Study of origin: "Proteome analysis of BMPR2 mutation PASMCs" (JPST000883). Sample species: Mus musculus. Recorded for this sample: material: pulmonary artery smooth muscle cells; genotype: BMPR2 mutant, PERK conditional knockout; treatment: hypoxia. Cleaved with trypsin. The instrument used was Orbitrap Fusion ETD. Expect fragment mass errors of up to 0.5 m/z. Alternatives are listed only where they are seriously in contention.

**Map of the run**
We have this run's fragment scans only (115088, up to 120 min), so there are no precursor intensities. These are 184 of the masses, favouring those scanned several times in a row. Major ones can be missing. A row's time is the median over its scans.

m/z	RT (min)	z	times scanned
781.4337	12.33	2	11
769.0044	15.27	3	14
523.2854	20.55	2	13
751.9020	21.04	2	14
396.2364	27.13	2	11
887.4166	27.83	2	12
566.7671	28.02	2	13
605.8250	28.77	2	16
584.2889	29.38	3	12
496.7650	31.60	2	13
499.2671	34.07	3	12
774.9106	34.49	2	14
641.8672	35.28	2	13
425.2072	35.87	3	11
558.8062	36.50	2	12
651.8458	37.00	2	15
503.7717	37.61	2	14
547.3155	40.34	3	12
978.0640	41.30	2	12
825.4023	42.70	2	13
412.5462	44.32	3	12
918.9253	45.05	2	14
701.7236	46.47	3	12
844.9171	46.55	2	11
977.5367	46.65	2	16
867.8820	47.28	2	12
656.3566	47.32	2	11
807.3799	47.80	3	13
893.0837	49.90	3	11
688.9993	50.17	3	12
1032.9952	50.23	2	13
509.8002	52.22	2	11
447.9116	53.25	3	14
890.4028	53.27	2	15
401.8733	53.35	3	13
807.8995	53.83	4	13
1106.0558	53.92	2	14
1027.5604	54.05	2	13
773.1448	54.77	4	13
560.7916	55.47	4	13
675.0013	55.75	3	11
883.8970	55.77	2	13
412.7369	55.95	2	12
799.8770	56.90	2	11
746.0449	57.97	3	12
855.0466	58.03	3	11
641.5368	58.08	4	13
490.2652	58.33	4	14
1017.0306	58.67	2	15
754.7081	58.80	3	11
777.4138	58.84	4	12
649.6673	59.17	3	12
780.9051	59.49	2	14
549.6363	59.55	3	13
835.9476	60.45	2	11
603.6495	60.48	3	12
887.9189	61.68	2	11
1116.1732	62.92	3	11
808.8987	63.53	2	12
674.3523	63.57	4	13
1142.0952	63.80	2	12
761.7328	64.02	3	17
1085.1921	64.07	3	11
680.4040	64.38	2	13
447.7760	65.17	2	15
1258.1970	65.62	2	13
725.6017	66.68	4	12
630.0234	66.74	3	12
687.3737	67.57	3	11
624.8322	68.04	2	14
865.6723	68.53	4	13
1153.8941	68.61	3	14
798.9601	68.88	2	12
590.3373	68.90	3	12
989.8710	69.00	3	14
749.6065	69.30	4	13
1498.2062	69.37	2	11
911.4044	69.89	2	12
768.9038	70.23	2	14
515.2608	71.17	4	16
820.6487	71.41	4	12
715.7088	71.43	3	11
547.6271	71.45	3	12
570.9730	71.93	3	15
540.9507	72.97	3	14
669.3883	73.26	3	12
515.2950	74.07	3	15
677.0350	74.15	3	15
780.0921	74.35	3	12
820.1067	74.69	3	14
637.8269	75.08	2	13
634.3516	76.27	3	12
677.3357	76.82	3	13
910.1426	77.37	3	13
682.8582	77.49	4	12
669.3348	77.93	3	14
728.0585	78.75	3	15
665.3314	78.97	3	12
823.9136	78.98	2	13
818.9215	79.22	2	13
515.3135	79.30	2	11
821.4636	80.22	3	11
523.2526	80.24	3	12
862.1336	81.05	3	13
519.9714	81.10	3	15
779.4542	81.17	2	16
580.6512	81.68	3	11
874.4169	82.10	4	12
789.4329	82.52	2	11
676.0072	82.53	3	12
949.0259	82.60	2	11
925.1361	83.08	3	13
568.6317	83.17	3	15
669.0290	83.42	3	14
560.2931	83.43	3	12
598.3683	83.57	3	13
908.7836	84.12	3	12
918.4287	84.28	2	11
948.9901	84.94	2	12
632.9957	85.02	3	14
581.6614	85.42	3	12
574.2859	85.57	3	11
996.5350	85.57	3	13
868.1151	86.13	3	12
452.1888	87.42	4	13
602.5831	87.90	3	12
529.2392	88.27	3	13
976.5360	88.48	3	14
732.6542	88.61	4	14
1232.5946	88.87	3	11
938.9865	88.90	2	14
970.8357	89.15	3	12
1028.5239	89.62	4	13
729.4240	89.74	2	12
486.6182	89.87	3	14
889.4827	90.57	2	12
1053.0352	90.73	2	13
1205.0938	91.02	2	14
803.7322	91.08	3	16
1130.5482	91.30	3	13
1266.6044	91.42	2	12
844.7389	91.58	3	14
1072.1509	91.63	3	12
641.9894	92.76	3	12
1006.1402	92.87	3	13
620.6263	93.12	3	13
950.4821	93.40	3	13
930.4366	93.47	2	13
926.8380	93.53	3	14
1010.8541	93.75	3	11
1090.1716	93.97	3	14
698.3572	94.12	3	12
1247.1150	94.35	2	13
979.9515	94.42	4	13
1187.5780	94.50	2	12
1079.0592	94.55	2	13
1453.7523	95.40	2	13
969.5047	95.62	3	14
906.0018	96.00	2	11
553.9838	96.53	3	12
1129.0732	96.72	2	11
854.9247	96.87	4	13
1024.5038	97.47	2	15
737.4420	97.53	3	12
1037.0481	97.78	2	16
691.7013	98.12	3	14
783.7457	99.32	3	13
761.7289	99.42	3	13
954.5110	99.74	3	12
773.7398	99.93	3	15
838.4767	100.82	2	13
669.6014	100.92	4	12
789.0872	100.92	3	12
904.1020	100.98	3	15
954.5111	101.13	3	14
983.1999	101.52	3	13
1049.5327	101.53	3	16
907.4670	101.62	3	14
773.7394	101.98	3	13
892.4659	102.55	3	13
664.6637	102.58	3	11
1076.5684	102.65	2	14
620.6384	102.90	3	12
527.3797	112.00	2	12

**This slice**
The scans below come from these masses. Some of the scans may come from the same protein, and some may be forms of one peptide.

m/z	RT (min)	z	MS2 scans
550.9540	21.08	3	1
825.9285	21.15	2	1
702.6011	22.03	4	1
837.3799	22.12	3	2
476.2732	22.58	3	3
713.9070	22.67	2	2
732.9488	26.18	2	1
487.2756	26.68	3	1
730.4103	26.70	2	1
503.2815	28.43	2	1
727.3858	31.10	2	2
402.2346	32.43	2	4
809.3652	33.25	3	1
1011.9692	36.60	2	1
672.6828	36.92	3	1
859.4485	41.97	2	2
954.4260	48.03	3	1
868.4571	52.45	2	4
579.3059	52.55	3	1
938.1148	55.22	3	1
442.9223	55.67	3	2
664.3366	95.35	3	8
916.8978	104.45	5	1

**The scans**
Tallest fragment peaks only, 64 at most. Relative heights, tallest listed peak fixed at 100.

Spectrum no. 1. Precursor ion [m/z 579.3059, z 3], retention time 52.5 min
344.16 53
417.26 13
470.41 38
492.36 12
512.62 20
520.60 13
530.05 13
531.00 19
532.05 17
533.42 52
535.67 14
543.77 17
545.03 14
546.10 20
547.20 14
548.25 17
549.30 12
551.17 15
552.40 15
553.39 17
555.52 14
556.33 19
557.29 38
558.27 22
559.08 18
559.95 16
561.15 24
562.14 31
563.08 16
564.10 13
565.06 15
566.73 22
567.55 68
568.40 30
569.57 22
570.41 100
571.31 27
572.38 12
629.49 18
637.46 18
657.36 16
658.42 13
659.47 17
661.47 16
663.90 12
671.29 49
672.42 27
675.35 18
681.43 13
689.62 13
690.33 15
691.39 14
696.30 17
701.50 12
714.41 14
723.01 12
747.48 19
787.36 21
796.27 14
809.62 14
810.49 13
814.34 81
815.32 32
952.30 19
Explained peaks: 533.42 is b9(2+); 570.41 is y5; 571.31 is y5 iso1; 671.29 is y6; 672.42 is y6 iso1; 675.35 is b6; 952.30 is b8
Sequence: C(+57.02)NSVLTYNLTPVVQK (very likely)

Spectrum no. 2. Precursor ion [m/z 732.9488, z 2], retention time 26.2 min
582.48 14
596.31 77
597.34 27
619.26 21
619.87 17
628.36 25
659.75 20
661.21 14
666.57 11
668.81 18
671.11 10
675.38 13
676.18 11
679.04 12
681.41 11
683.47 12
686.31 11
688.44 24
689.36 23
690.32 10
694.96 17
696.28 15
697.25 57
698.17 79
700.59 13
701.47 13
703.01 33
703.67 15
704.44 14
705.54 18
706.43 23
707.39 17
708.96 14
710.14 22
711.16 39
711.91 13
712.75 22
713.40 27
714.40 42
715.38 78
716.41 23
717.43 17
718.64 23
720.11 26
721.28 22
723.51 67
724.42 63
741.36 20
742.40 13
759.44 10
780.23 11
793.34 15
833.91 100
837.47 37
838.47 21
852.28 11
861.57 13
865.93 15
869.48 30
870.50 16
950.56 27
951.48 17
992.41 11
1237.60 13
Explained peaks: 596.31 is y5; 597.34 is y5 iso1; 628.36 is b6; 668.81 is y12(2+); 741.36 is b7; 837.47 is y7; 838.47 is y7 iso1; 869.48 is b8; 870.50 is b8 iso1; 950.56 is y8; 951.48 is y8 iso1; 1237.60 is y11
Sequence: KVESALIKPINPR (near certain)

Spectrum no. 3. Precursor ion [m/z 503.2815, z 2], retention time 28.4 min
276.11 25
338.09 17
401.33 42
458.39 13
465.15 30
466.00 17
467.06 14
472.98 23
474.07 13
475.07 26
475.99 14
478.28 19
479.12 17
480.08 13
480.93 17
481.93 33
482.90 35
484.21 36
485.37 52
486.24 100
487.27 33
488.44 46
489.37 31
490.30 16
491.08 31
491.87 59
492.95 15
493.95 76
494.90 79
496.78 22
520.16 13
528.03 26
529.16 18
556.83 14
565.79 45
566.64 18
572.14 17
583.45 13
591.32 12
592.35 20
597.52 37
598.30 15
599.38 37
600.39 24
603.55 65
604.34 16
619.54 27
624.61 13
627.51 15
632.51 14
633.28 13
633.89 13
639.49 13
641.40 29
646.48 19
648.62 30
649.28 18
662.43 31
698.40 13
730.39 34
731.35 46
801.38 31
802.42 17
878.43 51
Explained peaks: 276.11 is b3; 401.33 is y7(2+); 486.24 is y4; 487.27 is y4 iso1; 493.95 is p-H2O(2+); 520.16 is b5; 599.38 is y5; 730.39 is y6; 731.35 is b7; 801.38 is y7; 802.42 is y7 iso1
Sequence: GFAMLPNKK (near certain)

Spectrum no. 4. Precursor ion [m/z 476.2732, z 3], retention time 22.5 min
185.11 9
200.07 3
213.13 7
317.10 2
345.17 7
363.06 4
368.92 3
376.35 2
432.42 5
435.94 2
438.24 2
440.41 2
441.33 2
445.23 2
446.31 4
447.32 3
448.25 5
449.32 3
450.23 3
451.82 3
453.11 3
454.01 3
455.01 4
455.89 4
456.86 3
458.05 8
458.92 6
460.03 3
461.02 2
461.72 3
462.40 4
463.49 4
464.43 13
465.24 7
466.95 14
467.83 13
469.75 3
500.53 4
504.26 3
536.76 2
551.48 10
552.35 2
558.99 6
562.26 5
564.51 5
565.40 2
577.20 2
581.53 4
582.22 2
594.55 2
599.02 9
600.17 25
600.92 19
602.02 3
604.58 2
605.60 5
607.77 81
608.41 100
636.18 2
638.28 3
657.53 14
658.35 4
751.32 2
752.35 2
Explained peaks: 185.11 is a2; 213.13 is b2; 551.48 is y9(2+); 599.02 is y10-H2O(2+); 607.77 is y10(2+); 657.53 is y11(2+)
Sequence: LVLTHPEKFQSK (near certain)

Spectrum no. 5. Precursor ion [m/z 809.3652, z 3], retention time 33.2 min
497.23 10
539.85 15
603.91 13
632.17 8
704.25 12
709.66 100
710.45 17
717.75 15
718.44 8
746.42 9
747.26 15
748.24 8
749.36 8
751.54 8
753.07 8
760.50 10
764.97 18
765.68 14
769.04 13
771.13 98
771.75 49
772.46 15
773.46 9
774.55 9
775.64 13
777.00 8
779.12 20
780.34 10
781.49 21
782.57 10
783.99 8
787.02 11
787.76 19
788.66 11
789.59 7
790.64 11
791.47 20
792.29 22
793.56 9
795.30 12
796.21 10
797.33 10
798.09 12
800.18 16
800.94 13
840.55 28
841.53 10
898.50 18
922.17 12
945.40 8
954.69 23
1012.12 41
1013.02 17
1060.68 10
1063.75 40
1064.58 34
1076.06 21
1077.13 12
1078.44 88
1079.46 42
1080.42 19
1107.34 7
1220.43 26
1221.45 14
Explained peaks: 539.85 is y10(2+); 603.91 is y11(2+); 632.17 is b5; 747.26 is b6; 748.24 is b6 iso1; 771.13 is y20(3+); 795.30 is y7; 840.55 is y15(2+); 954.69 is y17(2+); 1012.12 is y18(2+); 1060.68 is b19(2+); 1076.06 is y19(2+); 1078.44 is y10; 1079.46 is y10 iso1; 1107.34 is b9; 1220.43 is b10; 1221.45 is b10 iso1
Sequence: DC(+57.02)KDLDEC(+57.02)ALKPSVC(+57.02)GTAVC(+57.02)K (near certain)

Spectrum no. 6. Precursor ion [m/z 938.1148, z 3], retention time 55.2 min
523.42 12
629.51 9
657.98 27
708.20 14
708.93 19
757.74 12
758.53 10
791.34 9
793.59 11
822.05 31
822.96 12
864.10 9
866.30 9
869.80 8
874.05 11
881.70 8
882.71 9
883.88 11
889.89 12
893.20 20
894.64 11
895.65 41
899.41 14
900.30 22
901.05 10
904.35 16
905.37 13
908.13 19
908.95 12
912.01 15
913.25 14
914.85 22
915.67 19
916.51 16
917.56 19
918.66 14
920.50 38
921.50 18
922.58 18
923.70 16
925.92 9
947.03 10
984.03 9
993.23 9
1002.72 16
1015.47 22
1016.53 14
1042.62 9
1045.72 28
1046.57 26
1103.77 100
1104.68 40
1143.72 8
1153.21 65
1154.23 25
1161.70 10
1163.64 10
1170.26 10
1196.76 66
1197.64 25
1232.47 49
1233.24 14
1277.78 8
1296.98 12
Explained peaks: 629.51 is y12(2+); 657.98 is y13(2+); 791.34 is b8-H2O; 793.59 is y16(2+); 822.05 is y17(2+) or y25(3+); 895.65 is y18(2+); 904.35 is b9-H2O; 1002.72 is y20(2+); 1103.77 is y22(2+); 1153.21 is y23(2+); 1196.76 is y24(2+); 1232.47 is y25(2+)
Sequence: GYEASVDSLTFGAVTGPDPSEEAGTKAR (near certain)

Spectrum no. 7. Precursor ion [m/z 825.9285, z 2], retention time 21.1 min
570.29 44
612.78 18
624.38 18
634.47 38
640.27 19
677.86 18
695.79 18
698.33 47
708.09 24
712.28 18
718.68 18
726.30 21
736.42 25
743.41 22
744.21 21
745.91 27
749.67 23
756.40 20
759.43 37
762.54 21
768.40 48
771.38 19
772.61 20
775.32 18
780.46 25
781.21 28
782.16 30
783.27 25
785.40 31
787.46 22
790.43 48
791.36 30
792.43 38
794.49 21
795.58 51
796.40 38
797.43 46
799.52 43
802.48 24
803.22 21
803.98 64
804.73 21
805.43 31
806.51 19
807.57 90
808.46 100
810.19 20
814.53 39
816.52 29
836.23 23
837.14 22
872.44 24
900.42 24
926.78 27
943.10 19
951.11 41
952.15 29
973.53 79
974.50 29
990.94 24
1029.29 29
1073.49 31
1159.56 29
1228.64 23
Explained peaks: 570.29 is y5; 698.33 is y6; 785.40 is y7; 790.43 is y15(2+); 872.44 is y8; 973.53 is y9; 974.50 is y9 iso1; 1159.56 is y11
Sequence: AMSTTSVTSSQPGKLR (very likely)

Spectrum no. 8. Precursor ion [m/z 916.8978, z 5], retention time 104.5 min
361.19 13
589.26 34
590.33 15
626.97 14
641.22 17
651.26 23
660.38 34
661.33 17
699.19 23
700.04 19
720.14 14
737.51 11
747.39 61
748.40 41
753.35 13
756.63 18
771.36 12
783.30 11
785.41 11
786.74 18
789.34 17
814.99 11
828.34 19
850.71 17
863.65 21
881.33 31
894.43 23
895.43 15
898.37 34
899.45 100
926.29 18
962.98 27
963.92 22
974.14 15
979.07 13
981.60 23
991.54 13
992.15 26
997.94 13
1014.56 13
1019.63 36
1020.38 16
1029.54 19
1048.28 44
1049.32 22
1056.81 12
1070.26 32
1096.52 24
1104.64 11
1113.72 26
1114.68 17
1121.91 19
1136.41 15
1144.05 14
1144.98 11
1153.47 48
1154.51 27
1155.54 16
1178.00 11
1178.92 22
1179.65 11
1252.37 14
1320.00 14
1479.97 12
Explained peaks: 361.19 is y2; 589.26 is y4; 590.33 is y4 iso1; 626.97 is y11(2+); 660.38 is y5; 661.33 is y5 iso1; 747.39 is y6; 894.43 is y7; 895.43 is y7 iso1; 899.45 is b16(2+); 962.98 is y16(2+); 981.60 is y8; 991.54 is b18(2+); 1014.56 is b9; 1019.63 is y17(2+); 1048.28 is b19(2+); 1070.26 is y18(2+); 1096.52 is y9; 1113.72 is b10; 1114.68 is b10 iso1; 1121.91 is b20(2+); 1153.47 is y10; 1154.51 is y10 iso1; 1320.00 is b24-H2O(2+)
Sequence: MLVILAFIIVFHIVSTALLFISTIDNAWWVGDSFSADLWR (near certain)

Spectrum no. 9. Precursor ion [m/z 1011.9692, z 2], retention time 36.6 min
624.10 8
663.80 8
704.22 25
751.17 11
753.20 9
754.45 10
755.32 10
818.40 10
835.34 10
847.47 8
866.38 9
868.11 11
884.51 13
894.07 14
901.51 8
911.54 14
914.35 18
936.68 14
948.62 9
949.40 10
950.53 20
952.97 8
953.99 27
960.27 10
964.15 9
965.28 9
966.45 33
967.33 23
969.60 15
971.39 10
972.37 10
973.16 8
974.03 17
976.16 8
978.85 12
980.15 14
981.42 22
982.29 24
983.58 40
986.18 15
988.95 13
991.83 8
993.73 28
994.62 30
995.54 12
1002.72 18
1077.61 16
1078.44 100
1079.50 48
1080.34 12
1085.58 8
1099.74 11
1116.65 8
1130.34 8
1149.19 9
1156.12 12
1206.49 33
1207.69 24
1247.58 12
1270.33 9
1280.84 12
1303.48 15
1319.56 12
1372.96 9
Explained peaks: 704.22 is b6; 981.42 is y9; 1078.44 is y10; 1079.50 is y10 iso1; 1206.49 is y11; 1319.56 is y12
Sequence: DLDEC(+57.02)ALKPSVC(+57.02)GTAVC(+57.02)K (very likely)

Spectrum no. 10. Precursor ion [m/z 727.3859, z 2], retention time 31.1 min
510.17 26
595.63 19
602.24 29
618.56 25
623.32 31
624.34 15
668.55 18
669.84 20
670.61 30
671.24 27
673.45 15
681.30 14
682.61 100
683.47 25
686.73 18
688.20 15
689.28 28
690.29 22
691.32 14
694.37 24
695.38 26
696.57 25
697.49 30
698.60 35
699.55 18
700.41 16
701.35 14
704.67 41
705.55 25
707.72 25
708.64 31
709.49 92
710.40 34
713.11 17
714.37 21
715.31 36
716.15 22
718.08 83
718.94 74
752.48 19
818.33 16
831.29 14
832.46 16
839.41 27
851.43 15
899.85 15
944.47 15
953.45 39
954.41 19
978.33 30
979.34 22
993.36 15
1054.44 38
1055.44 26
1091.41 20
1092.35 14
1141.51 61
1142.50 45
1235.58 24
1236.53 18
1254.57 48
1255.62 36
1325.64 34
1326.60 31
Explained peaks: 510.17 is y4; 623.32 is y5; 624.34 is y5 iso1; 718.08 is p-H2O(2+); 752.48 is y6; 831.29 is b8; 839.41 is y7; 944.47 is b9; 953.45 is y8; 954.41 is y8 iso1; 1054.44 is y9; 1055.44 is y9 iso1; 1141.51 is y10; 1142.50 is y10 iso1; 1254.57 is y11; 1255.62 is y11 iso1; 1325.64 is y12; 1326.60 is y12 iso1
Sequence: KALSTNSELSTFR (near certain)

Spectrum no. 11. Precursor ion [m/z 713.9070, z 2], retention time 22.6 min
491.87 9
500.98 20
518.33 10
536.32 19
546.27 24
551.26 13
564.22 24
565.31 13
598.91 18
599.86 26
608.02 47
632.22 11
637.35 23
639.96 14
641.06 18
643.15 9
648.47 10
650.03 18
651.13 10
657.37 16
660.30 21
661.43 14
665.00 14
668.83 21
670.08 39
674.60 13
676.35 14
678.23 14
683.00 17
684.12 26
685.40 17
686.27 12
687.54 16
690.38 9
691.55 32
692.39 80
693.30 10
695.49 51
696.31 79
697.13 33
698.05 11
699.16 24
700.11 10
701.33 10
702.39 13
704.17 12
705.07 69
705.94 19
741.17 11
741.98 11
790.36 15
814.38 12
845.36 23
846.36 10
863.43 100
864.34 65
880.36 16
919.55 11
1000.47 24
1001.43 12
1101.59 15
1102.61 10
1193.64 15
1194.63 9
Explained peaks: 500.98 is y8(2+); 536.32 is a5; 546.27 is b5-H2O; 564.22 is b5; 608.02 is y10(2+); 637.35 is y5; 705.07 is p-H2O(2+); 790.36 is b7; 863.43 is y7; 864.34 is y7 iso1; 1000.47 is y8; 1001.43 is y8 iso1; 1101.59 is y9; 1102.61 is y9 iso1; 1193.64 is b10; 1194.63 is b10 iso1
Sequence: LVLTHPEKFQSK (near certain)

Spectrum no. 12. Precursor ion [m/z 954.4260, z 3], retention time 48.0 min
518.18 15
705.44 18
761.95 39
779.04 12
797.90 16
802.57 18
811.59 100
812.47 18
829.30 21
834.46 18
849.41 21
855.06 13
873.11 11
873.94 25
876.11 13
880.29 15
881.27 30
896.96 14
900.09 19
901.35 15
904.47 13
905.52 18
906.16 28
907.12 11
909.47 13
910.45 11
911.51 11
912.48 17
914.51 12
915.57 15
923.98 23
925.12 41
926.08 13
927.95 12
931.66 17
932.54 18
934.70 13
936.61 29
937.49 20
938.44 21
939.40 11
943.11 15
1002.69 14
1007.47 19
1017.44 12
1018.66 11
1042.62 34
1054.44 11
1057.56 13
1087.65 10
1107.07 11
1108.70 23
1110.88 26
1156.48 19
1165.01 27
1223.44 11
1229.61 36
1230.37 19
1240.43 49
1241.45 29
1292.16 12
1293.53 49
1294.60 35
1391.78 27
Explained peaks: 705.44 is b14(2+); 761.95 is b15(2+); 802.57 is b16-H2O(2+); 811.59 is b16(2+); 855.06 is b17(2+); 904.47 is y15(2+); 912.48 is b18(2+); 1042.62 is b20(2+); 1054.44 is b11; 1165.01 is b22(2+); 1229.61 is b23(2+); 1240.43 is y10; 1241.45 is y10 iso1; 1293.53 is b24(2+)
Sequence: SSHSGPAEATEKNILVSDMEMNEQQE (very likely)

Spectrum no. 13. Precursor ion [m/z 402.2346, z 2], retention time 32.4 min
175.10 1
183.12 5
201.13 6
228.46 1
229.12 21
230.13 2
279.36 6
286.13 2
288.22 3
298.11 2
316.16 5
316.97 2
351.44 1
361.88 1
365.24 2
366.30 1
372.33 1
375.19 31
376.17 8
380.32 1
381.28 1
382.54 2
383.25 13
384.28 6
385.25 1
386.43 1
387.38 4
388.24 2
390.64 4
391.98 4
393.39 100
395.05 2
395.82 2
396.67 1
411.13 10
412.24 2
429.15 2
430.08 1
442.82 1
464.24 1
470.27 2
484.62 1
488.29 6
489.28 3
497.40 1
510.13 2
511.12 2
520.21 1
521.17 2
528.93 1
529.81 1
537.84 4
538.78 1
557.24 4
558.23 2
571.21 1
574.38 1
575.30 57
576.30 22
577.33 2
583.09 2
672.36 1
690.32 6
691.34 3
Explained peaks: 201.13 is a2; 229.12 is b2; 316.16 is b3; 375.19 is y3; 376.17 is y3 iso1; 393.39 is p-H2O(2+); 411.13 is b4-H2O; 412.24 is b4-H2O iso1; 429.15 is b4; 488.29 is y4; 489.28 is y4 iso1; 557.24 is y5-H2O; 558.23 is y5-H2O iso1; 575.30 is y5; 576.30 is y5 iso1; 690.32 is y6; 691.34 is y6 iso1
Sequence: LDSISLR (near certain)

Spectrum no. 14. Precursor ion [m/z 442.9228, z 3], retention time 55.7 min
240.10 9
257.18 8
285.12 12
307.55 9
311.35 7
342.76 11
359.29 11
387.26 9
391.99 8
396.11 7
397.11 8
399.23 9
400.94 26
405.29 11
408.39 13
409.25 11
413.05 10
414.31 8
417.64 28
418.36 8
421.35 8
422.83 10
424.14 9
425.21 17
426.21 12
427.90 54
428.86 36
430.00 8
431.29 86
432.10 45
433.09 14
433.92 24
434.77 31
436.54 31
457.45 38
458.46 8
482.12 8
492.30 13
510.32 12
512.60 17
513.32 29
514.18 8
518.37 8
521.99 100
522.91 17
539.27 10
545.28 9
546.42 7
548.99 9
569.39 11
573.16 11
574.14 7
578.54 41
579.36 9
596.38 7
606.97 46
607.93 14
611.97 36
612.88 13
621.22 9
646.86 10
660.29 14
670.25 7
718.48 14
Explained peaks: 257.18 is a3 or y4(2+); 285.12 is b3; 396.11 is b4-H2O; 400.94 is y6(2+); 414.31 is b4; 457.45 is y7(2+); 513.32 is y4; 514.18 is y4 iso1; 521.99 is y8(2+); 578.54 is y9(2+); 596.38 is y5-H2O; 606.97 is y10(2+)
Sequence: NGLELWTPLRK (near certain)

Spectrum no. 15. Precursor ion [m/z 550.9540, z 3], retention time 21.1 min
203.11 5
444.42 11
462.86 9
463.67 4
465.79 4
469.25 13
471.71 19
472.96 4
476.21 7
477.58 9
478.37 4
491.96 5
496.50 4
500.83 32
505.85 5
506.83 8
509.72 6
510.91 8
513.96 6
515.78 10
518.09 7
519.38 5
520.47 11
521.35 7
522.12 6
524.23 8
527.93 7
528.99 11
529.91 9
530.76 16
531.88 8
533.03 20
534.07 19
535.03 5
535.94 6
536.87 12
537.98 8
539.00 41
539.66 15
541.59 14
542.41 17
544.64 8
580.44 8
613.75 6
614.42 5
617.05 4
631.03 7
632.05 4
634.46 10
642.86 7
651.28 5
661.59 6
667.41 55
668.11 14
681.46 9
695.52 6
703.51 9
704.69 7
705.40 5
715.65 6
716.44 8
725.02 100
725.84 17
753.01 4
Explained peaks: 203.11 is b2; 536.87 is y10(2+); 541.59 is b11(2+); 580.44 is y11(2+); 631.03 is y12(2+); 681.46 is y13(2+) or y6-NH3; 725.02 is y14(2+)
Sequence: AMSTTSVTSSQPGKLR (very likely)

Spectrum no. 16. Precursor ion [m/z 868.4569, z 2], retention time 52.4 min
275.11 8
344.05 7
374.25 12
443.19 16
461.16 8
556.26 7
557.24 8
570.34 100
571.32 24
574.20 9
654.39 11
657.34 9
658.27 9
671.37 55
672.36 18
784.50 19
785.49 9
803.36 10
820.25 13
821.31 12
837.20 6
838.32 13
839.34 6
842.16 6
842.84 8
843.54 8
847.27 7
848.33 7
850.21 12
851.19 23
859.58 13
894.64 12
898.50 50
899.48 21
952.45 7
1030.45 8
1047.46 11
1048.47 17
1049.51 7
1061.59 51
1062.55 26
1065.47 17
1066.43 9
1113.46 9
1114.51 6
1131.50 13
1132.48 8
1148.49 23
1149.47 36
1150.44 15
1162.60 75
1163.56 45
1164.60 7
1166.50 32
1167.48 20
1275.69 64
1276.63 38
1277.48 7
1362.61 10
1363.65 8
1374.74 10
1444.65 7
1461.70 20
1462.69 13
The same neutral mass as scan 1, in a different charge state and at about the same time. Recurring here: scan 1's b8, y5 and y6.
Explained peaks: 344.05 is b3-H2O; 374.25 is y3; 443.19 is b4-H2O; 461.16 is b4; 556.26 is b5-H2O; 557.24 is b5-NH3; 570.34 is y5; 571.32 is y5 iso1; 574.20 is b5; 654.39 is y6-NH3; 657.34 is b6-H2O; 658.27 is b6-NH3; 671.37 is y6; 672.36 is y6 iso1; 784.50 is y7; 785.49 is y7 iso1; 820.25 is b7-H2O; 838.32 is b7; 839.34 is b7 iso1; 859.58 is p-H2O(2+); 898.50 is y8; 899.48 is y8 iso1; 952.45 is b8; 1047.46 is b9-H2O; 1048.47 is b9-NH3; 1049.51 is b9-NH3 iso1; 1061.59 is y9; 1062.55 is y9 iso1; 1065.47 is b9; 1066.43 is b9 iso1; 1148.49 is b10-H2O; 1149.47 is b10-NH3; 1150.44 is b10-NH3 iso1; 1162.60 is y10; 1163.56 is y10 iso1; 1166.50 is b10; 1167.48 is b10 iso1; 1275.69 is y11; 1276.63 is y11 iso1; 1362.61 is b12; 1363.65 is b12 iso1; 1374.74 is y12; 1444.65 is b13-NH3; 1461.70 is b13 or y13
Sequence: C(+57.02)NSVLTYNLTPVVQK (near certain)

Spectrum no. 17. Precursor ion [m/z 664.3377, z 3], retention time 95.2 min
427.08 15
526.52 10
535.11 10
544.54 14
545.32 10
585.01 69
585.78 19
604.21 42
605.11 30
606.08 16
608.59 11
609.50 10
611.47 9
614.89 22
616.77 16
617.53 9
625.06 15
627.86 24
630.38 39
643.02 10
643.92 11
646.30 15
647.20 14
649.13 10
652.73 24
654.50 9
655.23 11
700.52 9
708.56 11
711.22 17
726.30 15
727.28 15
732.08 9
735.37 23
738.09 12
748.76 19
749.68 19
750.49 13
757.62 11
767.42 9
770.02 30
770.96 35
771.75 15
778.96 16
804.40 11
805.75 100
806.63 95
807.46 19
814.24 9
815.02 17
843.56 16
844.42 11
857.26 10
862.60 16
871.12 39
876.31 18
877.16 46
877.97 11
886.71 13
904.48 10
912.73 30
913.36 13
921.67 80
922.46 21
Explained peaks: 627.86 is b12(2+); 871.12 is b16(2+); 921.67 is b17(2+)
Sequence: ALKNNSNDIVNAIMELTM (very likely)

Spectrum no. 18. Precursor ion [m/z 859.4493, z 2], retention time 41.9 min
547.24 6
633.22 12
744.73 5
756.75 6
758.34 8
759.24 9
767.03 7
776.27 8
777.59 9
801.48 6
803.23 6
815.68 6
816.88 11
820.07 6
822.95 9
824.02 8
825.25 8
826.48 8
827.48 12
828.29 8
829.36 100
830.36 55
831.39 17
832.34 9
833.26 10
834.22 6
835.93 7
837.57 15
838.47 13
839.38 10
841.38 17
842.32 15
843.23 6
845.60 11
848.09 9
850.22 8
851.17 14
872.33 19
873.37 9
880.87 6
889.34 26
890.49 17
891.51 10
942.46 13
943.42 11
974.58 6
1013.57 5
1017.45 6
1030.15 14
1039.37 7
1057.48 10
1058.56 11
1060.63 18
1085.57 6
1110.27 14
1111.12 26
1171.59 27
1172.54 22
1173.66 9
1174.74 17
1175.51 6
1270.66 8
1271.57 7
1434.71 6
Explained peaks: 547.24 is b5; 633.22 is y6; 758.34 is b7-H2O; 759.24 is b7-NH3; 767.03 is y14(2+); 776.27 is b7; 829.36 is y8; 830.36 is y8 iso1; 872.33 is b8-NH3; 873.37 is b8-NH3 iso1; 889.34 is b8; 890.49 is b8 iso1; 942.46 is y9; 1057.48 is y10; 1085.57 is b10; 1171.59 is y11; 1172.54 is y11 iso1; 1270.66 is y12; 1271.57 is y12 iso1
Sequence: GQVYVNDLPVNSGVTR (near certain)

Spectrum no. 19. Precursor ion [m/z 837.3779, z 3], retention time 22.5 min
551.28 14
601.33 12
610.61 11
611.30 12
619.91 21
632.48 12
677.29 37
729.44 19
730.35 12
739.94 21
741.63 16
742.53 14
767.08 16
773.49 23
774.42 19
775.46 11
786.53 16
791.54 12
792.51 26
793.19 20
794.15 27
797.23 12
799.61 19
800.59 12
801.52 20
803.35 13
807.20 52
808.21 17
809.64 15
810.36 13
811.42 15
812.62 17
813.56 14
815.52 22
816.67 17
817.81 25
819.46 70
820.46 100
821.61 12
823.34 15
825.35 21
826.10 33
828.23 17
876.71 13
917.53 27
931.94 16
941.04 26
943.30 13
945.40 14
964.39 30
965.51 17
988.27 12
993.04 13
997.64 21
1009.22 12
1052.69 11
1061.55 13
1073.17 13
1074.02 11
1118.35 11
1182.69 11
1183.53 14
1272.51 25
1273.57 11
Explained peaks: 619.91 is y10(2+); 677.29 is y5; 792.51 is y6; 917.53 is b16(2+); 964.39 is y8; 965.51 is y8 iso1; 1061.55 is y18(2+); 1118.35 is y19(2+) or b19(2+); 1182.69 is b20(2+); 1272.51 is b11; 1273.57 is b11 iso1
Sequence: C(+57.02)DLEIQANGRDHHTADLC(+57.02)QEK (very likely)

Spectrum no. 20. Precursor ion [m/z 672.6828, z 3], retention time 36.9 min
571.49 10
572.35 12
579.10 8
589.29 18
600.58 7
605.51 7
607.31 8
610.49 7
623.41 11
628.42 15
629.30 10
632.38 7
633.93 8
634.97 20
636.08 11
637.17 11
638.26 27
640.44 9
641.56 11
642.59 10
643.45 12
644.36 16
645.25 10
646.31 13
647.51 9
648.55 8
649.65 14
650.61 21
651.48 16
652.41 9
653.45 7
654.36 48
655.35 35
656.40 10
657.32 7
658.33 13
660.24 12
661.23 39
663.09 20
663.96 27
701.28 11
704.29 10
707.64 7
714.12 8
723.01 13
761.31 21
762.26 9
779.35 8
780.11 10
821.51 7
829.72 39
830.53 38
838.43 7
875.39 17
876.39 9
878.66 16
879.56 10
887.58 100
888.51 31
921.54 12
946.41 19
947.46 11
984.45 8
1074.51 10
Explained peaks: 571.49 is b10(2+); 589.29 is y5; 628.42 is b11(2+); 658.33 is y12(2+); 701.28 is b6; 704.29 is y6; 723.01 is y13(2+); 761.31 is y7; 762.26 is y7 iso1; 779.35 is y14(2+); 829.72 is y15(2+); 875.39 is y8; 876.39 is y8 iso1; 887.58 is y16(2+); 921.54 is b17(2+); 946.41 is y9; 947.46 is y9 iso1; 1074.51 is y10
Sequence: NKDTLEKLQANGDSLVDR (near certain)

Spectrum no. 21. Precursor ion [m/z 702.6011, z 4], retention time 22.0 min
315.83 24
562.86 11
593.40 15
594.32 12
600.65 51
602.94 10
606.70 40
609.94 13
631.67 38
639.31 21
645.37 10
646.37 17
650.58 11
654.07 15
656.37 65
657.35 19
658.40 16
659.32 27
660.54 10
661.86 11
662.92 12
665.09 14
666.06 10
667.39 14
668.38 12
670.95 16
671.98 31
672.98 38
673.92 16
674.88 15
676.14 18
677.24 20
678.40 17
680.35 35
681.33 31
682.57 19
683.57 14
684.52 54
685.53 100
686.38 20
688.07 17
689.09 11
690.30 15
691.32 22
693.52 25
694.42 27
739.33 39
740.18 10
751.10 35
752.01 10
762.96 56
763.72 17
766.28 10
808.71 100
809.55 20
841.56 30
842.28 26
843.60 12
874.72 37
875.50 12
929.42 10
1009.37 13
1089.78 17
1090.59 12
Explained peaks: 315.83 is y6(2+); 562.86 is y17(3+); 593.40 is b6; 600.65 is y18(3+); 677.24 is y20(3+); 739.33 is y22(3+); 751.10 is y15(2+); 762.96 is y23(3+); 808.71 is y24(3+); 841.56 is y25(3+); 843.60 is y17(2+); 874.72 is y26(3+); 1009.37 is b10; 1089.78 is b22(2+)
Sequence: SVVVHAGEDDLGKGGNQASLQN(+0.98)GNAGRR (likely) or SVVVHAGEDDLGKGGN(+0.98)QASLQNGNAGRR (long shot) or SVVVHAGEDDLGKGGNQASLQ(+0.98)NGNAGRR (long shot) or SVVVHAGEDDLGKGGNQ(+0.98)ASLQNGNAGRR (long shot)

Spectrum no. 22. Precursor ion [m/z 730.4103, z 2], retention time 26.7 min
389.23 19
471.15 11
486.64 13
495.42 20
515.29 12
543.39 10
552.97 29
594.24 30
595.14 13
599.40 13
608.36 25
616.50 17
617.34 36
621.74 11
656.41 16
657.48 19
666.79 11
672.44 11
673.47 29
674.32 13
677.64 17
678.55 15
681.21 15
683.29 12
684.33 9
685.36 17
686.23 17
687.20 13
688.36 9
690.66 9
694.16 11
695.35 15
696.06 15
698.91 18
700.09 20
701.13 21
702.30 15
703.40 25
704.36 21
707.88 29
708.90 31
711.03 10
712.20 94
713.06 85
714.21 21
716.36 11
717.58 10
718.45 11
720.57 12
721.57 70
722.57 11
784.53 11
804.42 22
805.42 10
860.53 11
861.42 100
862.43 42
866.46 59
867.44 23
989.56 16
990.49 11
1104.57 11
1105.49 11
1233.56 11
Explained peaks: 471.15 is b4; 495.42 is y9(2+); 515.29 is y4; 552.97 is y10(2+); 599.40 is b5; 616.50 is y5; 617.34 is y11(2+); 656.41 is b6; 685.36 is y6-H2O; 703.40 is y6; 721.57 is p-H2O(2+); 804.42 is y7; 805.42 is y7 iso1; 861.42 is y8; 862.43 is y8 iso1; 989.56 is y9; 990.49 is y9 iso1; 1104.57 is y10; 1233.56 is y11
Sequence: LLEDKGTSTQLVR (near certain)

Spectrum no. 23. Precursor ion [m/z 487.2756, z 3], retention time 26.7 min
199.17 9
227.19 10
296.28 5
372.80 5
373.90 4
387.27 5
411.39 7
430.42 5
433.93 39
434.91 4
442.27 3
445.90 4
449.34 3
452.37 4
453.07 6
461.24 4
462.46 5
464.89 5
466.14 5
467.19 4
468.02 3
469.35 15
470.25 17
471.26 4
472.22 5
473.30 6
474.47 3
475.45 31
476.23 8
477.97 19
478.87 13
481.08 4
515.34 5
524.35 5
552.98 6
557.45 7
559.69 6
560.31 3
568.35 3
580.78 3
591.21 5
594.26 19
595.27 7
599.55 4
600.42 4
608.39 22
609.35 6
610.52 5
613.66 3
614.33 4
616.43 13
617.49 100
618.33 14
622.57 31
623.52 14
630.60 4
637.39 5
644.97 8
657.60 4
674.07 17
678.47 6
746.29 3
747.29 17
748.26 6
The same neutral mass as scan 22, at another charge and at about the same time. Shared peaks include scan 22's y4, y5 and y11(2+).
Explained peaks: 199.17 is a2; 227.19 is b2; 387.27 is y3; 515.34 is y4; 594.26 is b11(2+); 608.39 is y11-H2O(2+); 616.43 is y5; 617.49 is y11(2+); 674.07 is y12(2+)
Sequence: LLEDKGTSTQLVR (near certain)

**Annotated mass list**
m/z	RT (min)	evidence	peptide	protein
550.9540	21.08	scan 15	AMSTTSVTSSQPGKLR	Dbnl
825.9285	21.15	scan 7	AMSTTSVTSSQPGKLR	Dbnl
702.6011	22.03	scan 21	SVVVHAGEDDLGKGGNQASLQN(+0.98)GNAGRR (site uncertain)	Sod3
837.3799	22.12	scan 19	C(+57.02)DLEIQANGRDHHTADLC(+57.02)QEK	Tgm2
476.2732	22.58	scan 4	LVLTHPEKFQSK	Pdia4
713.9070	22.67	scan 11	LVLTHPEKFQSK	Pdia4
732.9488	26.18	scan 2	KVESALIKPINPR	Pros1
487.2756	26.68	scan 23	LLEDKGTSTQLVR	Ccpg1
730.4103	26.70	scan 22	LLEDKGTSTQLVR	Ccpg1
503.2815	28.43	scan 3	GFAMLPNKK	Pros1
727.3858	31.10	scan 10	KALSTNSELSTFR	Colec12
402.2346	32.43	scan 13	LDSISLR	Colec12
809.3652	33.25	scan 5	DC(+57.02)KDLDEC(+57.02)ALKPSVC(+57.02)GTAVC(+57.02)K	Pros1
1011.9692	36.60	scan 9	DLDEC(+57.02)ALKPSVC(+57.02)GTAVC(+57.02)K	Pros1
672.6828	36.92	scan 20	NKDTLEKLQANGDSLVDR	Colec12
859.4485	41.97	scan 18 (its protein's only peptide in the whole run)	GQVYVNDLPVNSGVTR	Ginm1 (rests on one peptide)
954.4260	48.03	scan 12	SSHSGPAEATEKNILVSDMEMNEQQE	Mrc2
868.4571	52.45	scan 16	C(+57.02)NSVLTYNLTPVVQK	Lamp2
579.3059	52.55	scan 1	C(+57.02)NSVLTYNLTPVVQK	Lamp2
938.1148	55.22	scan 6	GYEASVDSLTFGAVTGPDPSEEAGTKAR	Tgm2
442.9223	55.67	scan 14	NGLELWTPLRK	Pros1
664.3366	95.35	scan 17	ALKNNSNDIVNAIMELTM	Naca
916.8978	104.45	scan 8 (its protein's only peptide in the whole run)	MLVILAFIIVFHIVSTALLFISTIDNAWWVGDSFSADLWR	Emp2 (rests on one peptide)

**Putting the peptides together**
- Scans 2, 3, 5, 9 and 14: 5 peptides of Vitamin K-dependent protein S (Pros1, Q08761). These scans cover residues 189-218, 433-445 and 581-591 of its 675 residues.
- Scans 6 and 19: 2 peptides of Protein-glutamine gamma-glutamyltransferase 2 (Tgm2, P21981). These scans cover residues 10-30 and 49-76 of its 686 residues.
- Scans 10, 13 and 20: 3 peptides of Collectin-12 (Colec12, Q8K4Q8). These scans cover residues 100-112, 132-149 and 394-400 of its 742 residues.